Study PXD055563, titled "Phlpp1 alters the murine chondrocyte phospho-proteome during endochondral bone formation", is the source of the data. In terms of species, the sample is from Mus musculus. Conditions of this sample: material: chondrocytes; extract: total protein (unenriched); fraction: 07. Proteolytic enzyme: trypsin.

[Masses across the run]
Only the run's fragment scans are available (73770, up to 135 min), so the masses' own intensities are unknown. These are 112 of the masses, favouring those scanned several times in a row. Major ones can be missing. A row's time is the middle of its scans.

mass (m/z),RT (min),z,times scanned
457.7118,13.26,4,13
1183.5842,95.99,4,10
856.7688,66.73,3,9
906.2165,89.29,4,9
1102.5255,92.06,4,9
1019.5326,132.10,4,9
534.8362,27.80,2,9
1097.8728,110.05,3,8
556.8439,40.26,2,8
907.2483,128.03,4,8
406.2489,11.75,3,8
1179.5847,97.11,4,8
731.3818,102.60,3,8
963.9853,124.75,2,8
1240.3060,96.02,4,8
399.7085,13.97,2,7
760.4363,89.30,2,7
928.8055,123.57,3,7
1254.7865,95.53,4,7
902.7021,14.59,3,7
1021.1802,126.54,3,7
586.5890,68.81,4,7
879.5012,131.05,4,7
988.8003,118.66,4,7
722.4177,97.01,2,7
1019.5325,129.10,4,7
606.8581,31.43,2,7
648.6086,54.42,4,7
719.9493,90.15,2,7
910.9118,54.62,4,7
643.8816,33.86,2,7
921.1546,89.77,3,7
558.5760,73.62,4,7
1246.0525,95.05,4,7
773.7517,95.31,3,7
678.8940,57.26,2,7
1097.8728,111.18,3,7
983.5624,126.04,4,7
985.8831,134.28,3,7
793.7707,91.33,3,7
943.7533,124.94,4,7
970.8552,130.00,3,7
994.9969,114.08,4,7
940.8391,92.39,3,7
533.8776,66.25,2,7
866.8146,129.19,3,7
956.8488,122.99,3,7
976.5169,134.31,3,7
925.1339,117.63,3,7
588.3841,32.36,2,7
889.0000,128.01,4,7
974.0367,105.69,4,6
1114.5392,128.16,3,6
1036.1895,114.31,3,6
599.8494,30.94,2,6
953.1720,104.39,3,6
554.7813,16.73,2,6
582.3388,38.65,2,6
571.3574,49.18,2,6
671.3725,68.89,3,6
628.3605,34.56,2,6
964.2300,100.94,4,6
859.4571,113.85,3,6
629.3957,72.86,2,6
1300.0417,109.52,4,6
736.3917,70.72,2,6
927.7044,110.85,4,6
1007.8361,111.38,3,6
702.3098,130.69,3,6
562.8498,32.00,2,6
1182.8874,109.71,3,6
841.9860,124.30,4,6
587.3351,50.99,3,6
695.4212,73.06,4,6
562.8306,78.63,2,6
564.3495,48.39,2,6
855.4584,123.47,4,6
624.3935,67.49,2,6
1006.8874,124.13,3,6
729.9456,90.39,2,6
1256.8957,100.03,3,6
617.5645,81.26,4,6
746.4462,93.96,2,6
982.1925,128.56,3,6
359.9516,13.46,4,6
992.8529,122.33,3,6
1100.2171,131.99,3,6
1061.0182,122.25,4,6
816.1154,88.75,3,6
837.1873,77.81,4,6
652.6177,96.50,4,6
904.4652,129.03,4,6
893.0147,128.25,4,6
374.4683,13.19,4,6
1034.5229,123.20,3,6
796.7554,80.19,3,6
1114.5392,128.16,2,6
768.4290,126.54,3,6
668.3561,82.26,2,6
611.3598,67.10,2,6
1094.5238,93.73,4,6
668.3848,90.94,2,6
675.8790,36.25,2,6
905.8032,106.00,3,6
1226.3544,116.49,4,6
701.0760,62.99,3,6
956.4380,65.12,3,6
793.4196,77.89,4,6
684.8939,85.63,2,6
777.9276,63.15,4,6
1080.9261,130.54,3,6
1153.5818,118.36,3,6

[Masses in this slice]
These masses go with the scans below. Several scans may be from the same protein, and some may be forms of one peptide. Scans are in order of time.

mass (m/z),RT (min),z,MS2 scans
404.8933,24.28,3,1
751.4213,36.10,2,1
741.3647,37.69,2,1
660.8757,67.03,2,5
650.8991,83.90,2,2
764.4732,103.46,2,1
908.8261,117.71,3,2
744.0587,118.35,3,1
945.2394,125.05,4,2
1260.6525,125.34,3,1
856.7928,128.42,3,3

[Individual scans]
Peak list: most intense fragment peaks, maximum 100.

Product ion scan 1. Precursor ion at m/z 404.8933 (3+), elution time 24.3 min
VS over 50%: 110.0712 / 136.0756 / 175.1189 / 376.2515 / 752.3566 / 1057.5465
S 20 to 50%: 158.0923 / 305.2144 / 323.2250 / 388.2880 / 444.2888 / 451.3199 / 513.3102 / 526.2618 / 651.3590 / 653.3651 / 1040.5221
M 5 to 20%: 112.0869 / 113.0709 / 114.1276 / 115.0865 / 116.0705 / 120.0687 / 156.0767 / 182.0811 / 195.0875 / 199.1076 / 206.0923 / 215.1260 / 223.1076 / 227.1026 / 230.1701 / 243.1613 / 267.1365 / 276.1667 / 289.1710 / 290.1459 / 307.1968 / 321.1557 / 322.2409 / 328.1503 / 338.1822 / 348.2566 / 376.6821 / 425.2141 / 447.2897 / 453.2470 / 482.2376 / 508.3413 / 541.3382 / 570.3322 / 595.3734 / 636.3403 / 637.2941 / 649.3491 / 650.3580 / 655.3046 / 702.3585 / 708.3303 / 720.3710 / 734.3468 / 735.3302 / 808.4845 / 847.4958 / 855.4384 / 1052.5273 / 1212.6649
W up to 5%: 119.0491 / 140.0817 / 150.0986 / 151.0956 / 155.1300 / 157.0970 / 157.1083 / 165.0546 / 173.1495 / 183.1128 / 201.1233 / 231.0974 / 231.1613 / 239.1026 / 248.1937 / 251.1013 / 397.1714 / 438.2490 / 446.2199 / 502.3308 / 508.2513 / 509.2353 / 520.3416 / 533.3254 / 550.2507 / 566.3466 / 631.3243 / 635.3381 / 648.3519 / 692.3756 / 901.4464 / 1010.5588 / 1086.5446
Candidate: [+304.2071]-RPETSYR (0.99)
Ion assignments:
  112.0869 imm R-NH3
  136.0756 imm Y
  157.1083 y1-H2O
  158.0923 y1-NH3
  175.1189 y1
  231.1613 b1 2+
  305.2144 whole tag
  321.1557 y2-NH3
  328.1503 int. PET
  338.1822 y2
  376.6821 y6 2+
  425.2141 y3
  438.2490 b5 2+
  508.2513 y4-H2O
  509.2353 y4-NH3
  526.2618 y4
  541.3382 b2-NH3
  637.2941 y5-H2O
  655.3046 y5
  734.3468 y6-H2O
  735.3302 y6-NH3
  752.3566 y6
  1212.6649 parent

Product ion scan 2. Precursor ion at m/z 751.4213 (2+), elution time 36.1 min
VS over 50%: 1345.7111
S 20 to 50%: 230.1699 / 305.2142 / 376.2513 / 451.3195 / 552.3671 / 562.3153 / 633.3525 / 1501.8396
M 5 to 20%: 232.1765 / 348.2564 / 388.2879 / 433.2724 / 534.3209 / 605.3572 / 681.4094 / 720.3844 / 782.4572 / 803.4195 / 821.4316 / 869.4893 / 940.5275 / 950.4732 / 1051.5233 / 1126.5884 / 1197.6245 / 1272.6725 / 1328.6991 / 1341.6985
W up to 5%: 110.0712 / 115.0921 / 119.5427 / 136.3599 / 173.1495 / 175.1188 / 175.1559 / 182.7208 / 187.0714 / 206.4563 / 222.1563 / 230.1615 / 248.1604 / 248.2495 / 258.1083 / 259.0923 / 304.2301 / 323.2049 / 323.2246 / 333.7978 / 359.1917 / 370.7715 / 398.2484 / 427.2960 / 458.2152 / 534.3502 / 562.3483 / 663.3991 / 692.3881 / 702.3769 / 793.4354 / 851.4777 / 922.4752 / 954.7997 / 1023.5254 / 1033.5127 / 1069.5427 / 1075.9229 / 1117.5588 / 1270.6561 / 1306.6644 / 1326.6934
Candidate: [+304.2071]-AGEASTETK[+304.2071] (0.99)
Ion assignments:
  187.0714 int. GE
  258.1083 int. GEA
  305.2142 whole tag
  348.2564 a1
  376.2513 b1
  433.2724 b2
  451.3195 y1
  534.3209 a3
  552.3671 y2
  562.3153 b3
  605.3572 a4
  633.3525 b4
  663.3991 y3-H2O
  681.4094 y3
  692.3881 a5
  702.3769 b5-H2O
  720.3844 b5
  782.4572 y4
  793.4354 a6
  803.4195 b6-H2O
  821.4316 b6
  851.4777 y5-H2O
  869.4893 y5
  922.4752 a7
  940.5275 y6
  950.4732 b7
  1023.5254 a8
  1033.5127 b8-H2O
  1051.5233 b8
  1126.5884 y8
  1501.8396 parent

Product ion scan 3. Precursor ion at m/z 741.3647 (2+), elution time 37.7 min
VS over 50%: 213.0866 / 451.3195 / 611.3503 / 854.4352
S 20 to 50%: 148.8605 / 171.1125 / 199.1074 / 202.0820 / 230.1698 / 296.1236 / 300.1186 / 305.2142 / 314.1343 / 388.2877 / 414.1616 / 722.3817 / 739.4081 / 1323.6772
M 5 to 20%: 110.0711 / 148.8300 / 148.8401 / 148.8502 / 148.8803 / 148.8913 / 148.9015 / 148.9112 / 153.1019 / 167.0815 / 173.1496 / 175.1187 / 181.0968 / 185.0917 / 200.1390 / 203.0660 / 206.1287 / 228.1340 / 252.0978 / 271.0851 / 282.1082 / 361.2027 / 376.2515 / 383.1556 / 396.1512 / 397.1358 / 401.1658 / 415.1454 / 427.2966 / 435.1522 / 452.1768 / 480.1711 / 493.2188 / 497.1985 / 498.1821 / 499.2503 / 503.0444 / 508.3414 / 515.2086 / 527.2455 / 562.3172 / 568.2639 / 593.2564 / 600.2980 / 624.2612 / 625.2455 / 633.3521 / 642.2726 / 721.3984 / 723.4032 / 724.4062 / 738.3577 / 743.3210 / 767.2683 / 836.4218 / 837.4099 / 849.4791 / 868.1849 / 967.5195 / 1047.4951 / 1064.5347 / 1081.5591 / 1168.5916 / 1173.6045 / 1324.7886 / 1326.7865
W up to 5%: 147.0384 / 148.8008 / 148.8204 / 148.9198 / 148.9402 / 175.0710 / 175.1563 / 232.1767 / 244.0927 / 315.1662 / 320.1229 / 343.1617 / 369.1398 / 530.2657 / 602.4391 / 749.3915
Candidate: TPDSNLDQC[+57.0215]K[+304.2071] (0.95)
Ion assignments:
  171.1125 a2
  175.0710 int. DS-CO
  181.0968 b2-H2O
  185.0917 int. PD-CO
  199.1074 b2
  200.1390 int. NL-CO
  202.0820 int. SN
  203.0660 int. DS
  213.0866 int. PD
  228.1340 int. NL
  244.0927 int. DQ
  282.1082 int. PDS-H2O
  296.1236 b3-H2O
  300.1186 int. PDS
  305.2142 whole tag
  314.1343 b3
  315.1662 int. SNL
  343.1617 int. NLD
  383.1556 b4-H2O
  401.1658 b4
  414.1616 int. PDSN
  451.3195 y1
  497.1985 b5-H2O
  498.1821 b5-NH3
  515.2086 b5
  527.2455 int. PDSNL
  611.3503 y2
  642.2726 int. PDSNLD
  721.3984 y3-H2O
  722.3817 y3-NH3
  739.4081 y3
  743.3210 b7
  836.4218 y4-H2O
  837.4099 y4-NH3
  854.4352 y4
  967.5195 y5
  1064.5347 y6-NH3
  1081.5591 y6
  1168.5916 y7

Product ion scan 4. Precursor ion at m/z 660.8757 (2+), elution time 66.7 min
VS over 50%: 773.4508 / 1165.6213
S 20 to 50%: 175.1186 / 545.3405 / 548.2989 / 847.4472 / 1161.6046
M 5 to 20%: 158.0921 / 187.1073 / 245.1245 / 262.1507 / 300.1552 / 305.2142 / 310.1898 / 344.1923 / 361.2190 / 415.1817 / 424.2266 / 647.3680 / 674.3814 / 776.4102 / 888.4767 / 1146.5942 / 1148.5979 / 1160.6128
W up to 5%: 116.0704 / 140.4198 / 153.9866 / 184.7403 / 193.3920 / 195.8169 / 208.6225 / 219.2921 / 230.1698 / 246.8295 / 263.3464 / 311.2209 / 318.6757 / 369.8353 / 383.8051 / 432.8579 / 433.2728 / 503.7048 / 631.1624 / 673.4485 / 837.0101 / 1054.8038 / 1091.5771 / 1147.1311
Candidate: [+304.2071]-QDVEALVSR (0.99)
Ion assignments:
  158.0921 y1-NH3
  175.1186 y1
  187.1073 int. VS
  245.1245 y2-NH3
  262.1507 y2
  300.1552 int. VEA
  305.2142 whole tag
  344.1923 y3-NH3
  361.2190 y3
  415.1817 int. DVEA
  433.2728 b1
  545.3405 y5
  548.2989 b2
  647.3680 b3
  674.3814 y6
  773.4508 y7
  776.4102 b4
  847.4472 b5
  888.4767 y8

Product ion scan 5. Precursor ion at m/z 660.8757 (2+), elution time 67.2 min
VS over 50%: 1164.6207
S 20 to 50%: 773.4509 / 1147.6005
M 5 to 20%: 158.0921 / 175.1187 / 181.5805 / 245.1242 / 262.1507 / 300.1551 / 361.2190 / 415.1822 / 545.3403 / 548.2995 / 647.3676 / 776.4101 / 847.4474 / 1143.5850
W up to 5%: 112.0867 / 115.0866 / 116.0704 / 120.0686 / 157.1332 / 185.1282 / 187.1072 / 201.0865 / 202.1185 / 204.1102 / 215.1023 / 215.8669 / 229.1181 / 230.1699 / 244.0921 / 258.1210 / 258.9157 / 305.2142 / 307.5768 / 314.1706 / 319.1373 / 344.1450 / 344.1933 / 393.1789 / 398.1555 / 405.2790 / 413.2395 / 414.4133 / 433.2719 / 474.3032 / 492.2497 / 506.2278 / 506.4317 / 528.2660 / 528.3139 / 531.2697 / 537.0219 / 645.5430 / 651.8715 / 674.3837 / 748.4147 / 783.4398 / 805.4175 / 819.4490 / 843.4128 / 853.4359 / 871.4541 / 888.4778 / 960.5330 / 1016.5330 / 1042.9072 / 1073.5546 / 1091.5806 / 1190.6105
Same precursor as scan 4. Shared peaks include that scan's b5, y1, y2, y3, y5, y6, y7 and y8.
Candidate: [+304.2071]-QDVEALVSR (0.99)
Ion assignments:
  112.0867 imm R-NH3
  157.1332 int. AL-CO
  158.0921 y1-NH3
  175.1187 y1
  185.1282 int. AL
  187.1072 int. VS
  201.0865 int. EA
  215.1023 int. DV
  229.1181 int. VE
  245.1242 y2-NH3
  262.1507 y2
  300.1551 int. VEA
  305.2142 whole tag
  314.1706 int. EAL
  344.1450 int. DVE
  344.1933 y3-NH3
  361.2190 y3
  405.2790 a1
  413.2395 int. VEAL
  415.1822 int. DVEA
  433.2719 b1
  474.3032 y4
  528.3139 y5-NH3
  531.2697 b2-NH3
  545.3403 y5
  548.2995 b2
  647.3676 b3
  651.8715 parent-H2O 2+
  674.3837 y6
  748.4147 a4
  773.4509 y7
  776.4101 b4
  819.4490 a5
  847.4474 b5
  871.4541 y8-NH3
  888.4778 y8
  960.5330 b6

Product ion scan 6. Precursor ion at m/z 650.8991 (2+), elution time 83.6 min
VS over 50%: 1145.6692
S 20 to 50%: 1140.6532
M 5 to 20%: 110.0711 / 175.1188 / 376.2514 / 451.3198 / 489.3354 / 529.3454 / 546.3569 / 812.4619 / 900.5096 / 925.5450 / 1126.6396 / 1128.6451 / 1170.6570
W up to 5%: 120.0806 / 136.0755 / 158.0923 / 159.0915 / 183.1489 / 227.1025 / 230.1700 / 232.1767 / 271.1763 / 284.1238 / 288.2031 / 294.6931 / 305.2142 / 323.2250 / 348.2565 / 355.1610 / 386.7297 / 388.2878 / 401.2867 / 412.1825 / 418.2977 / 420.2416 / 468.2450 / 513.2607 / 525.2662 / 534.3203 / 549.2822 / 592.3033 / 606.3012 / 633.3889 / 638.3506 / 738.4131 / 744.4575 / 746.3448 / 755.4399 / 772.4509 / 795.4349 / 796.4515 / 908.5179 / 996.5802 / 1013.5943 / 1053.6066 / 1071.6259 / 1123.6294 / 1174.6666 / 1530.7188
Candidate: [+304.2071]-ALGPEQLLR (0.99)
Ion assignments:
  158.0923 y1-NH3
  175.1188 y1
  271.1763 y2-NH3
  284.1238 int. GPE
  288.2031 y2
  305.2142 whole tag
  348.2565 a1
  355.1610 int. PEQ
  376.2514 b1
  401.2867 y3
  412.1825 int. GPEQ
  468.2450 int. PEQL
  489.3354 b2
  529.3454 y4
  546.3569 b3
  738.4131 y6-NH3
  744.4575 a5
  755.4399 y6
  772.4509 b5
  795.4349 y7-NH3
  812.4619 y7
  900.5096 b6
  908.5179 y8-NH3
  925.5450 y8
  1013.5943 b7

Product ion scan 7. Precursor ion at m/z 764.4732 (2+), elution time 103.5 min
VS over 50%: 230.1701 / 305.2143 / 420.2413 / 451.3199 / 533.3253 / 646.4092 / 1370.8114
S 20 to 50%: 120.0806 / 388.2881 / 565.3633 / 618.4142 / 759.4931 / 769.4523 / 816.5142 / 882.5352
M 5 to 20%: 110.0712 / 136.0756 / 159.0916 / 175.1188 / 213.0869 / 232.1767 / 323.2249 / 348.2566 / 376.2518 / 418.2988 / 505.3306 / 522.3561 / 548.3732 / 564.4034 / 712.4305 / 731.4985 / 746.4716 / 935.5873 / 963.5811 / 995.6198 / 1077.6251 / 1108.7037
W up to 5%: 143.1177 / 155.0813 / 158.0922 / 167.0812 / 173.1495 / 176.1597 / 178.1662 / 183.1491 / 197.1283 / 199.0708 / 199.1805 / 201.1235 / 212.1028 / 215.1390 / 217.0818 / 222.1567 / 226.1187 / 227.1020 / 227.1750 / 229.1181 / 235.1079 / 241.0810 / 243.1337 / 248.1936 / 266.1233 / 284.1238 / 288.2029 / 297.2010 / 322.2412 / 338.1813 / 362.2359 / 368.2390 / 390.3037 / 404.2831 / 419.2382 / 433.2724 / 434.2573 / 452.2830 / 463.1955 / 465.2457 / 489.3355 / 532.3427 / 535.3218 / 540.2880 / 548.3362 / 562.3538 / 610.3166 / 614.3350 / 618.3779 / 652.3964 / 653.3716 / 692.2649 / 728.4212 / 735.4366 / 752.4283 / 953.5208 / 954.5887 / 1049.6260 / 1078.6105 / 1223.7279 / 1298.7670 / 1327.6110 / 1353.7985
Candidate: [+304.2071]-DLLLGFNK[+304.2071] (0.99)
Ion assignments:
  120.0806 imm F
  199.1805 int. LL-CO
  227.1750 int. LL
  305.2143 whole tag
  420.2413 b1
  451.3199 y1
  505.3306 a2
  533.3253 b2
  548.3362 y2-NH3
  565.3633 y2
  618.4142 a3
  646.4092 b3
  712.4305 y3
  731.4985 a4
  752.4283 y4-NH3
  759.4931 b4
  769.4523 y4
  816.5142 b5
  882.5352 y5
  935.5873 a6
  963.5811 b6
  995.6198 y6
  1049.6260 a7
  1077.6251 b7
  1108.7037 y7

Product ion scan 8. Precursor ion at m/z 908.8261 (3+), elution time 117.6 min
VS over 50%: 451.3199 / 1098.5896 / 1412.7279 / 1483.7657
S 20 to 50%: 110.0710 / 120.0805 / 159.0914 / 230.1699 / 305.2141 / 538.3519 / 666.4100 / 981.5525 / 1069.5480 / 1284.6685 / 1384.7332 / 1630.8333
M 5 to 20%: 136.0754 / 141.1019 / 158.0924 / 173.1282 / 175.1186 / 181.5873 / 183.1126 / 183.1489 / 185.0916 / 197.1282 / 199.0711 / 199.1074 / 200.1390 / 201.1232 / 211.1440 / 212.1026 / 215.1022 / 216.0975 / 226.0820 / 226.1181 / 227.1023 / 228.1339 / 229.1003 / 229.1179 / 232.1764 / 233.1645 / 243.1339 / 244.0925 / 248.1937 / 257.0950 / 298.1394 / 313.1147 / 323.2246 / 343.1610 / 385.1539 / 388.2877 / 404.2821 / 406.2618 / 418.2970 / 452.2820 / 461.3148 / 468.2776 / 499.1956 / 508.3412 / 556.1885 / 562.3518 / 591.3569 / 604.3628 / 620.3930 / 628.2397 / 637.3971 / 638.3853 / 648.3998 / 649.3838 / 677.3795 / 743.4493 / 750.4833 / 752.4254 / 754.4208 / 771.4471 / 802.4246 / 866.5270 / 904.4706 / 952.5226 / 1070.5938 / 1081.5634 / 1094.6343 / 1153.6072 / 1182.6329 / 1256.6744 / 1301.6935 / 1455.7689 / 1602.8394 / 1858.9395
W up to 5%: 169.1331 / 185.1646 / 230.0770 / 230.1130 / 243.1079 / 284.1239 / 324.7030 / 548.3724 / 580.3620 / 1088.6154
Candidate: [+304.2071]-RFYPTEWQAFIDSLQSK[+304.2071] (0.99)
Ion assignments:
  120.0805 imm F
  136.0754 imm Y
  159.0914 imm W
  173.1282 int. SL-CO
  183.1126 int. SL-H2O
  199.1074 int. PT
  201.1232 int. SL
  216.0975 int. QS
  229.1179 int. ID
  305.2141 whole tag
  324.7030 y3-H2O 2+
  451.3199 y1
  461.3148 b1
  538.3519 y2
  591.3569 b2-NH3
  648.3998 y3-H2O
  649.3838 y3-NH3
  666.4100 y3
  743.4493 a3
  754.4208 b3-NH3
  771.4471 b3
  866.5270 y5
  952.5226 b5-NH3
  981.5525 y6
  1070.5938 a6
  1081.5634 b6-NH3
  1094.6343 y7
  1098.5896 b6
  1256.6744 a7
  1284.6685 b7
  1384.7332 a8
  1412.7279 b8
  1455.7689 a9
  1483.7657 b9
  1602.8394 a10
  1630.8333 b10
  1858.9395 b12

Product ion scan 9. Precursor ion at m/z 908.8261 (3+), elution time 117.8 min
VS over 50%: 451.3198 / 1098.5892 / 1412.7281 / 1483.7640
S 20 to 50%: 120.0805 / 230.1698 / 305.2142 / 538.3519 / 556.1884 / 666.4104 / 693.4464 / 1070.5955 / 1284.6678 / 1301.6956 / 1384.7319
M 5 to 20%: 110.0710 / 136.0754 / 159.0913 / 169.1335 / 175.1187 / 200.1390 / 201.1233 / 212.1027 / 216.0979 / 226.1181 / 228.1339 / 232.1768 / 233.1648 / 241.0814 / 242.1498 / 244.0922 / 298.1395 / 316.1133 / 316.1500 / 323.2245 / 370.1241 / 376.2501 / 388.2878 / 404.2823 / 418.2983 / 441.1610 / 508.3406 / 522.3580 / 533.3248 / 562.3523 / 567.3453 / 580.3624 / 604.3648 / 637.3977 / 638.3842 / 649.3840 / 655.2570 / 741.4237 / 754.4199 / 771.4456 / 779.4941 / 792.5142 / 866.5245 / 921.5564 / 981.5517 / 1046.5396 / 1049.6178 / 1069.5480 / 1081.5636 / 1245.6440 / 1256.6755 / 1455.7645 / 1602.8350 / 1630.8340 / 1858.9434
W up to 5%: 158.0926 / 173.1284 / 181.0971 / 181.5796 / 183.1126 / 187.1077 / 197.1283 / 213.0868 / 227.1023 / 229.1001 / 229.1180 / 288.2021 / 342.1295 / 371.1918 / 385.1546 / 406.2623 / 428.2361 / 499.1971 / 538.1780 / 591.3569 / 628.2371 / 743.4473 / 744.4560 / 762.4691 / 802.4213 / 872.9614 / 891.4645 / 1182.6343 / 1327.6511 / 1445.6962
The same precursor as scan 8 and at about the same time. Recurring here: that scan's b9, b10, b12, y1, y2, y3, y5 and y6.
Candidate: [+304.2071]-RFYPTEWQAFIDSLQSK[+304.2071] (0.99)
Ion assignments:
  120.0805 imm F
  136.0754 imm Y
  159.0913 imm W
  173.1284 int. SL-CO
  183.1126 int. SL-H2O
  201.1233 int. SL
  216.0979 int. QS
  229.1180 int. ID
  242.1498 int. LQ
  298.1395 int. IDS-H2O
  305.2142 whole tag
  316.1500 int. IDS
  451.3198 y1
  538.3519 y2
  591.3569 b2-NH3
  649.3840 y3-NH3
  666.4104 y3
  743.4473 a3
  754.4199 b3-NH3
  762.4691 y4-NH3
  771.4456 b3
  779.4941 y4
  866.5245 y5
  981.5517 y6
  1070.5955 a6
  1081.5636 b6-NH3
  1098.5892 b6
  1256.6755 a7
  1284.6678 b7
  1384.7319 a8
  1412.7281 b8
  1455.7645 a9
  1483.7640 b9
  1602.8350 a10
  1630.8340 b10
  1858.9434 b12

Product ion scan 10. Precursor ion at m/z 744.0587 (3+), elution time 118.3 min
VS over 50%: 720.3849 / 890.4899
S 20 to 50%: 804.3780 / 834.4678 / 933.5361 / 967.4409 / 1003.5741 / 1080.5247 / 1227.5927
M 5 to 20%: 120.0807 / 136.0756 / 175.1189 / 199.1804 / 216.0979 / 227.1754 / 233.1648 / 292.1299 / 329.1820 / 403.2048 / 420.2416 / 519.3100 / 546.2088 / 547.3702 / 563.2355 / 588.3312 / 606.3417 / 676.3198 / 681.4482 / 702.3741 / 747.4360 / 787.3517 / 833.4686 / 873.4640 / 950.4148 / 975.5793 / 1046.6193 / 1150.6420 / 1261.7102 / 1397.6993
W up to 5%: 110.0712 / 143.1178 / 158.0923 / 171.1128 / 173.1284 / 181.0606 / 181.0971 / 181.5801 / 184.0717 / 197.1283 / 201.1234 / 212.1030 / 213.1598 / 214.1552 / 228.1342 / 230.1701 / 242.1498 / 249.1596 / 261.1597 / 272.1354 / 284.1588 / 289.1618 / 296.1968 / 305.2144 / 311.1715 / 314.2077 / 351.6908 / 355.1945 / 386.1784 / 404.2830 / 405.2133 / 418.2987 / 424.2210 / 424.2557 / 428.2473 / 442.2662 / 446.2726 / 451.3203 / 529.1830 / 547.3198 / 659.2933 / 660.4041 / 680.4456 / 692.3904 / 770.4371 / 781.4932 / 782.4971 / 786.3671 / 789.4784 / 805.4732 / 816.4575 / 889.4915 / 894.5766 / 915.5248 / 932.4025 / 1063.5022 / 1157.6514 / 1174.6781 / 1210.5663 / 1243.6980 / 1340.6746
Candidate: [+304.2071]-DVSNLGIFIYQLC[+57.0215]NNR (0.99)
Ion assignments:
  120.0807 imm F
  136.0756 imm Y
  143.1178 int. LG-CO
  158.0923 y1-NH3
  171.1128 int. LG
  175.1189 y1
  214.1552 int. QL-CO
  228.1342 int. NL
  233.1648 int. IF-CO
  242.1498 int. QL
  261.1597 int. IF
  272.1354 y2-NH3
  289.1618 y2
  292.1299 int. YQ
  305.2144 whole tag
  386.1784 y3-NH3
  403.2048 y3
  405.2133 int. IYQ
  420.2416 b1
  424.2210 int. FIY
  519.3100 b2
  546.2088 y4-NH3
  563.2355 y4
  588.3312 b3-H2O
  606.3417 b3
  659.2933 y5-NH3
  676.3198 y5
  692.3904 a4
  702.3741 b4-H2O
  720.3849 b4
  787.3517 y6-NH3
  804.3780 y6
  805.4732 a5
  833.4686 b5
  873.4640 b6-NH3
  890.4899 b6
  950.4148 y7-NH3
  967.4409 y7
  975.5793 a7
  1003.5741 b7
  1063.5022 y8-NH3
  1080.5247 y8
  1150.6420 b8
  1210.5663 y9-NH3
  1227.5927 y9
  1340.6746 y10
  1397.6993 y11

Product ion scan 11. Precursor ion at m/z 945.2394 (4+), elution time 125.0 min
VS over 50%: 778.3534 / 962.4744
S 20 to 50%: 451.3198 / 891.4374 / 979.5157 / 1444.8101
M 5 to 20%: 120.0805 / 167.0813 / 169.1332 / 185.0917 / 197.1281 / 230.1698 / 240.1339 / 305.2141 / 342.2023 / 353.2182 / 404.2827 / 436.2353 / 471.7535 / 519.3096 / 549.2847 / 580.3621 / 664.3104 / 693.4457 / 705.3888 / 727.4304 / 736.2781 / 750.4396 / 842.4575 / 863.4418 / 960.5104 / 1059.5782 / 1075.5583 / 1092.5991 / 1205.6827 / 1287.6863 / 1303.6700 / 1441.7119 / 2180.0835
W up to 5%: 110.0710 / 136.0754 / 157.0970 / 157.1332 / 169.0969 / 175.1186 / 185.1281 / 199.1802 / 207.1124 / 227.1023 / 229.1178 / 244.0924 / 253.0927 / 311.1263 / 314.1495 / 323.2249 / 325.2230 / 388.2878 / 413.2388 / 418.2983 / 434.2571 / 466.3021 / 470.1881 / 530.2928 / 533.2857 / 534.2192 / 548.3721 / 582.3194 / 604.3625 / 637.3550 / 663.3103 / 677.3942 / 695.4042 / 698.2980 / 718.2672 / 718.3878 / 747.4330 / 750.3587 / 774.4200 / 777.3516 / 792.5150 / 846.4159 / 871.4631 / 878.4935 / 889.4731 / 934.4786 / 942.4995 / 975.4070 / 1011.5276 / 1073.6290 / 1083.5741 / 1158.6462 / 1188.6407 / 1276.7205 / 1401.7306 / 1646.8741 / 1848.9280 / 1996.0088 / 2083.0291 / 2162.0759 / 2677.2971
Candidate: [+304.2071]-EDDNIAIIDVPVPSFSDSDPAAIIHDFEK[+304.2071] (0.99)
Ion assignments:
  110.0710 imm H
  120.0805 imm F
  157.0970 int. PS-CO
  157.1332 int. IA-CO
  167.0813 int. PS-H2O
  169.0969 int. PA
  169.1332 int. VP-CO
  185.0917 int. PS
  185.1281 int. IA
  197.1281 int. VP
  229.1178 int. ID
  240.1339 int. PAA
  253.0927 int. HD
  305.2141 whole tag
  342.2023 int. IID
  353.2182 int. PAAI
  413.2388 int. AIID
  434.2571 b1
  451.3198 y1
  466.3021 int. PAAII
  534.2192 int. PSFSD
  549.2847 b2
  580.3621 y2
  664.3104 b3
  727.4304 y3
  750.3587 a4
  778.3534 b4
  842.4575 y4
  863.4418 a5
  891.4374 b5
  934.4786 a6
  962.4744 b6
  979.5157 y5
  1075.5583 b7
  1092.5991 y6
  1188.6407 b8
  1205.6827 y7
  1276.7205 y8
  1303.6700 b9
  1444.8101 y10
  1646.8741 y12
  1848.9280 y14
  1996.0088 y15
  2083.0291 y16
  2162.0759 y17-H2O
  2180.0835 y17

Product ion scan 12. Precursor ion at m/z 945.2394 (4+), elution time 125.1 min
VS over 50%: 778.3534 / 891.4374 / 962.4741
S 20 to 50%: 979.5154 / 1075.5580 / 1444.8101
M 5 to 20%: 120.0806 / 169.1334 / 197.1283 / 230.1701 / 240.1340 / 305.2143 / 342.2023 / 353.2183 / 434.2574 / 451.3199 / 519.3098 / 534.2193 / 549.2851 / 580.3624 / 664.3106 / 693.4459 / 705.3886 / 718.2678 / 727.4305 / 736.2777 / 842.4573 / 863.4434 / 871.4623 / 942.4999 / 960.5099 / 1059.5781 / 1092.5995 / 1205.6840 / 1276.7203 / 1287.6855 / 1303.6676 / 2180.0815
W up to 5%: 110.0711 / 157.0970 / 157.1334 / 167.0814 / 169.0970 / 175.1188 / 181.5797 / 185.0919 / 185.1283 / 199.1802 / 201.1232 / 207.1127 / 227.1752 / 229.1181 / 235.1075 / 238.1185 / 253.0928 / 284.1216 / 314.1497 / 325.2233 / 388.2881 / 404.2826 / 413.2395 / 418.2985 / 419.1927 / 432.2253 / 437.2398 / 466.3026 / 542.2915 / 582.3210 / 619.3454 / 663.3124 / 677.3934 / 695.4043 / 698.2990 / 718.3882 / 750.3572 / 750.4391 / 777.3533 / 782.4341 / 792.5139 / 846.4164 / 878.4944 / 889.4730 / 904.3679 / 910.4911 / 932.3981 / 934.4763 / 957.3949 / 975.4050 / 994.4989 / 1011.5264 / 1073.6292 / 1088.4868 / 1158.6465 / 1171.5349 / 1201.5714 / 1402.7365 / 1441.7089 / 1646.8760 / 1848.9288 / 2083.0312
Same precursor as scan 11 and at about the same time. Shared peaks include that scan's y6, y7, y8, y10, y12, y14, y16 and y17.
Candidate: [+304.2071]-EDDNIAIIDVPVPSFSDSDPAAIIHDFEK[+304.2071] (0.99)
Ion assignments:
  110.0711 imm H
  120.0806 imm F
  157.0970 int. PS-CO
  157.1334 int. IA-CO
  167.0814 int. PS-H2O
  169.0970 int. PA
  169.1334 int. VP-CO
  185.0919 int. PS
  185.1283 int. IA
  197.1283 int. VP
  199.1802 int. II-CO
  201.1232 int. ID-CO
  207.1127 int. SF-CO
  227.1752 int. II
  229.1181 int. ID
  235.1075 int. SF
  240.1340 int. PAA
  253.0928 int. HD
  284.1216 int. DPA
  305.2143 whole tag
  342.2023 int. IID
  353.2183 int. PAAI
  413.2395 int. AIID
  419.1927 int. PSFS
  434.2574 b1
  451.3199 y1
  466.3026 int. PAAII
  534.2193 int. PSFSD
  549.2851 b2
  580.3624 y2
  664.3106 b3
  727.4305 y3
  750.3572 a4
  778.3534 b4
  842.4573 y4
  863.4434 a5
  891.4374 b5
  934.4763 a6
  962.4741 b6
  979.5154 y5
  1075.5580 b7
  1092.5995 y6
  1205.6840 y7
  1276.7203 y8
  1303.6676 b9
  1402.7365 b10
  1444.8101 y10
  1646.8760 y12
  1848.9288 y14
  2083.0312 y16
  2180.0815 y17

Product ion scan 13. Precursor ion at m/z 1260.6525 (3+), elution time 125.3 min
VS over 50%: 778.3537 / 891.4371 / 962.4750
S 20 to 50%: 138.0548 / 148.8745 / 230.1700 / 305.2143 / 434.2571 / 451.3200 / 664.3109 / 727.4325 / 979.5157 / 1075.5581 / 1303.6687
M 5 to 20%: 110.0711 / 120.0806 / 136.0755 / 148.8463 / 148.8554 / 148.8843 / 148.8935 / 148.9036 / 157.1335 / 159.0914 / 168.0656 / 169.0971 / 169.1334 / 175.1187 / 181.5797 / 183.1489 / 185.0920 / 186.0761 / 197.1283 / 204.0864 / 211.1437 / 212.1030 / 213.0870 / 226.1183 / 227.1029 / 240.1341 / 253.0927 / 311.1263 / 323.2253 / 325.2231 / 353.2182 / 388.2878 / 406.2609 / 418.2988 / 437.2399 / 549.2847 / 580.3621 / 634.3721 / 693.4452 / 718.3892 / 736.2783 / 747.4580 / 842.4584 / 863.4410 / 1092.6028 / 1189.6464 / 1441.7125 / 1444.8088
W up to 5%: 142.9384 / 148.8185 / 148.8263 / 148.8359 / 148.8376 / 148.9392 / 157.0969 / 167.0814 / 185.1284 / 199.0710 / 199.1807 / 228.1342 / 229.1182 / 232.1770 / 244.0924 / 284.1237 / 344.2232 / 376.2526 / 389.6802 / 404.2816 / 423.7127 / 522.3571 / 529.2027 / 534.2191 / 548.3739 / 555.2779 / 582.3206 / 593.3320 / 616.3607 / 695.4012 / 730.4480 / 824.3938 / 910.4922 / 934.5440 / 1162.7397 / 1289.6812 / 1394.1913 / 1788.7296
Candidate: [+304.2071]-EDDNIAIIDVPVPSFSDSDPAAIIHDFEK[+304.2071] with an M+2 precursor (0.99)
Ion assignments:
  110.0711 imm H
  120.0806 imm F
  157.0969 int. PS-CO
  157.1335 int. IA-CO
  167.0814 int. PS-H2O
  169.0971 int. PA
  169.1334 int. VP-CO
  185.0920 int. PS
  185.1284 int. IA
  197.1283 int. VP
  213.0870 int. DP
  228.1342 int. NI
  229.1182 int. ID
  240.1341 int. PAA
  253.0927 int. HD
  284.1237 int. DPA
  305.2143 whole tag
  353.2182 int. PAAI
  406.2609 a1
  434.2571 b1
  451.3200 y1
  529.2027 int. HDFE
  534.2191 int. PSFSD
  549.2847 b2
  580.3621 y2
  664.3109 b3
  727.4325 y3
  778.3537 b4
  842.4584 y4
  863.4410 a5
  891.4371 b5
  962.4750 b6
  979.5157 y5
  1075.5581 b7
  1092.6028 y6
  1303.6687 b9
  1444.8088 y10

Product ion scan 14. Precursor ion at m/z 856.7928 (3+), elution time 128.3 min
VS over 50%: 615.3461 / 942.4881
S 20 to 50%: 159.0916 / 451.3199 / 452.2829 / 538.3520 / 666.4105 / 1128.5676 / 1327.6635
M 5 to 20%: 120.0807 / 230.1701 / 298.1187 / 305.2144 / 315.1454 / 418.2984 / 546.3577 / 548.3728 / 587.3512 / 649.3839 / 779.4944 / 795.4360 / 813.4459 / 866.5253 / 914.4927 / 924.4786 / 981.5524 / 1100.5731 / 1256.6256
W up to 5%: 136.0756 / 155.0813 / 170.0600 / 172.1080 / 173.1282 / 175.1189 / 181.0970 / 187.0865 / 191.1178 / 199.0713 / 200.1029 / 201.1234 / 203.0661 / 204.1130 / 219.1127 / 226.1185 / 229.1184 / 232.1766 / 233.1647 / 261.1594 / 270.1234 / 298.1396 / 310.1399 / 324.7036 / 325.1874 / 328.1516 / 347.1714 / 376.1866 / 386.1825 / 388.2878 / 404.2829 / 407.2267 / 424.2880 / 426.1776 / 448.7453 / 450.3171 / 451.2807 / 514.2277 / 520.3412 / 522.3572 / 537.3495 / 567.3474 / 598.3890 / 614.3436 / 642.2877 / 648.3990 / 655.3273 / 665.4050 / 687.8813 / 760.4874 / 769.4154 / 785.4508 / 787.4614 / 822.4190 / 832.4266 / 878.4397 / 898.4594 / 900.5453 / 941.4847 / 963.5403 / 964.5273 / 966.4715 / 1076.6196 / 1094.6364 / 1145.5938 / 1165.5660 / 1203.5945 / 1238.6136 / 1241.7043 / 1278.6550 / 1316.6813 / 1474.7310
Compared with scan 8, the neutral mass is about 156.10 Da lighter. Recurring here: that scan's y1, y2, y3, y5, y6 and y7. Shifted by that mass: scan 8's b3 to 615.3461 (b2 here), b6 to 942.4881 (b5 here), b7 to 1128.5676 (b6 here), b8 to 1256.6256 (b7 here), b9 to 1327.6635 (b8 here).
Candidate: [+304.2071]-FYPTEWQAFIDSLQSK[+304.2071] (0.99)
Ion assignments:
  120.0807 imm F
  136.0756 imm Y
  159.0916 imm W
  172.1080 int. QA-CO
  173.1282 int. SL-CO
  191.1178 int. AF-CO
  200.1029 int. QA
  201.1234 int. SL
  203.0661 int. DS
  219.1127 int. AF
  229.1184 int. ID
  233.1647 int. FI-CO
  261.1594 int. FI
  305.2144 whole tag
  310.1399 int. PTE-H2O
  315.1454 int. WQ
  324.7036 y3-H2O 2+
  328.1516 int. PTE
  347.1714 int. QAF
  376.1866 int. FID
  386.1825 int. WQA
  424.2880 a1
  451.3199 y1
  452.2829 b1
  514.2277 int. PTEW
  520.3412 y2-H2O
  538.3520 y2
  587.3512 a2
  615.3461 b2
  642.2877 int. PTEWQ
  648.3990 y3-H2O
  649.3839 y3-NH3
  666.4105 y3
  779.4944 y4
  785.4508 a4
  795.4360 b4-H2O
  813.4459 b4
  866.5253 y5
  914.4927 a5
  924.4786 b5-H2O
  942.4881 b5
  963.5403 y6-H2O
  964.5273 y6-NH3
  981.5524 y6
  1076.6196 y7-H2O
  1094.6364 y7
  1100.5731 a6
  1128.5676 b6
  1238.6136 b7-H2O
  1241.7043 y8
  1256.6256 b7
  1327.6635 b8
  1474.7310 b9

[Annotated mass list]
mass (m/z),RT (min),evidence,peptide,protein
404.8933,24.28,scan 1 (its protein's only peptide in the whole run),[+304.2071]-RPETSYR,Tnc (rests on one peptide)
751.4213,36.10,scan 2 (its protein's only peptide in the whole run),[+304.2071]-AGEASTETK[+304.2071],Wbp4 (rests on one peptide)
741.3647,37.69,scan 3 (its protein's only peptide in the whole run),TPDSNLDQC[+57.0215]K[+304.2071],Slc7a1 (rests on one peptide)
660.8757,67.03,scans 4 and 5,[+304.2071]-QDVEALVSR,Itm2a
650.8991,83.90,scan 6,[+304.2071]-ALGPEQLLR,Gnl1
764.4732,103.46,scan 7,[+304.2071]-DLLLGFNK[+304.2071],Itm2a
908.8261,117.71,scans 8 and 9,[+304.2071]-RFYPTEWQAFIDSLQSK[+304.2071],Nop16
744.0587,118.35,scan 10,[+304.2071]-DVSNLGIFIYQLC[+57.0215]NNR,Itm2a
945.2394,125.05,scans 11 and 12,[+304.2071]-EDDNIAIIDVPVPSFSDSDPAAIIHDFEK[+304.2071],Itm2a
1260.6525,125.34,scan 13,[+304.2071]-EDDNIAIIDVPVPSFSDSDPAAIIHDFEK[+304.2071] with an M+2 precursor,Itm2a
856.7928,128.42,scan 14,[+304.2071]-FYPTEWQAFIDSLQSK[+304.2071],Nop16

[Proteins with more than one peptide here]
- Scans 4, 5, 7, 10, 11, 12 and 13: 4 peptides of Integral membrane protein 2A (Itm2a, Q61500). These scans cover residues 19-27, 119-147, 207-222 and 231-238 of its 263 residues.
- Scans 8, 9 and 14: 2 peptides of Nucleolar protein 16 (Nop16, Q9CPT5). These scans cover residues 157-173 of its 178 residues.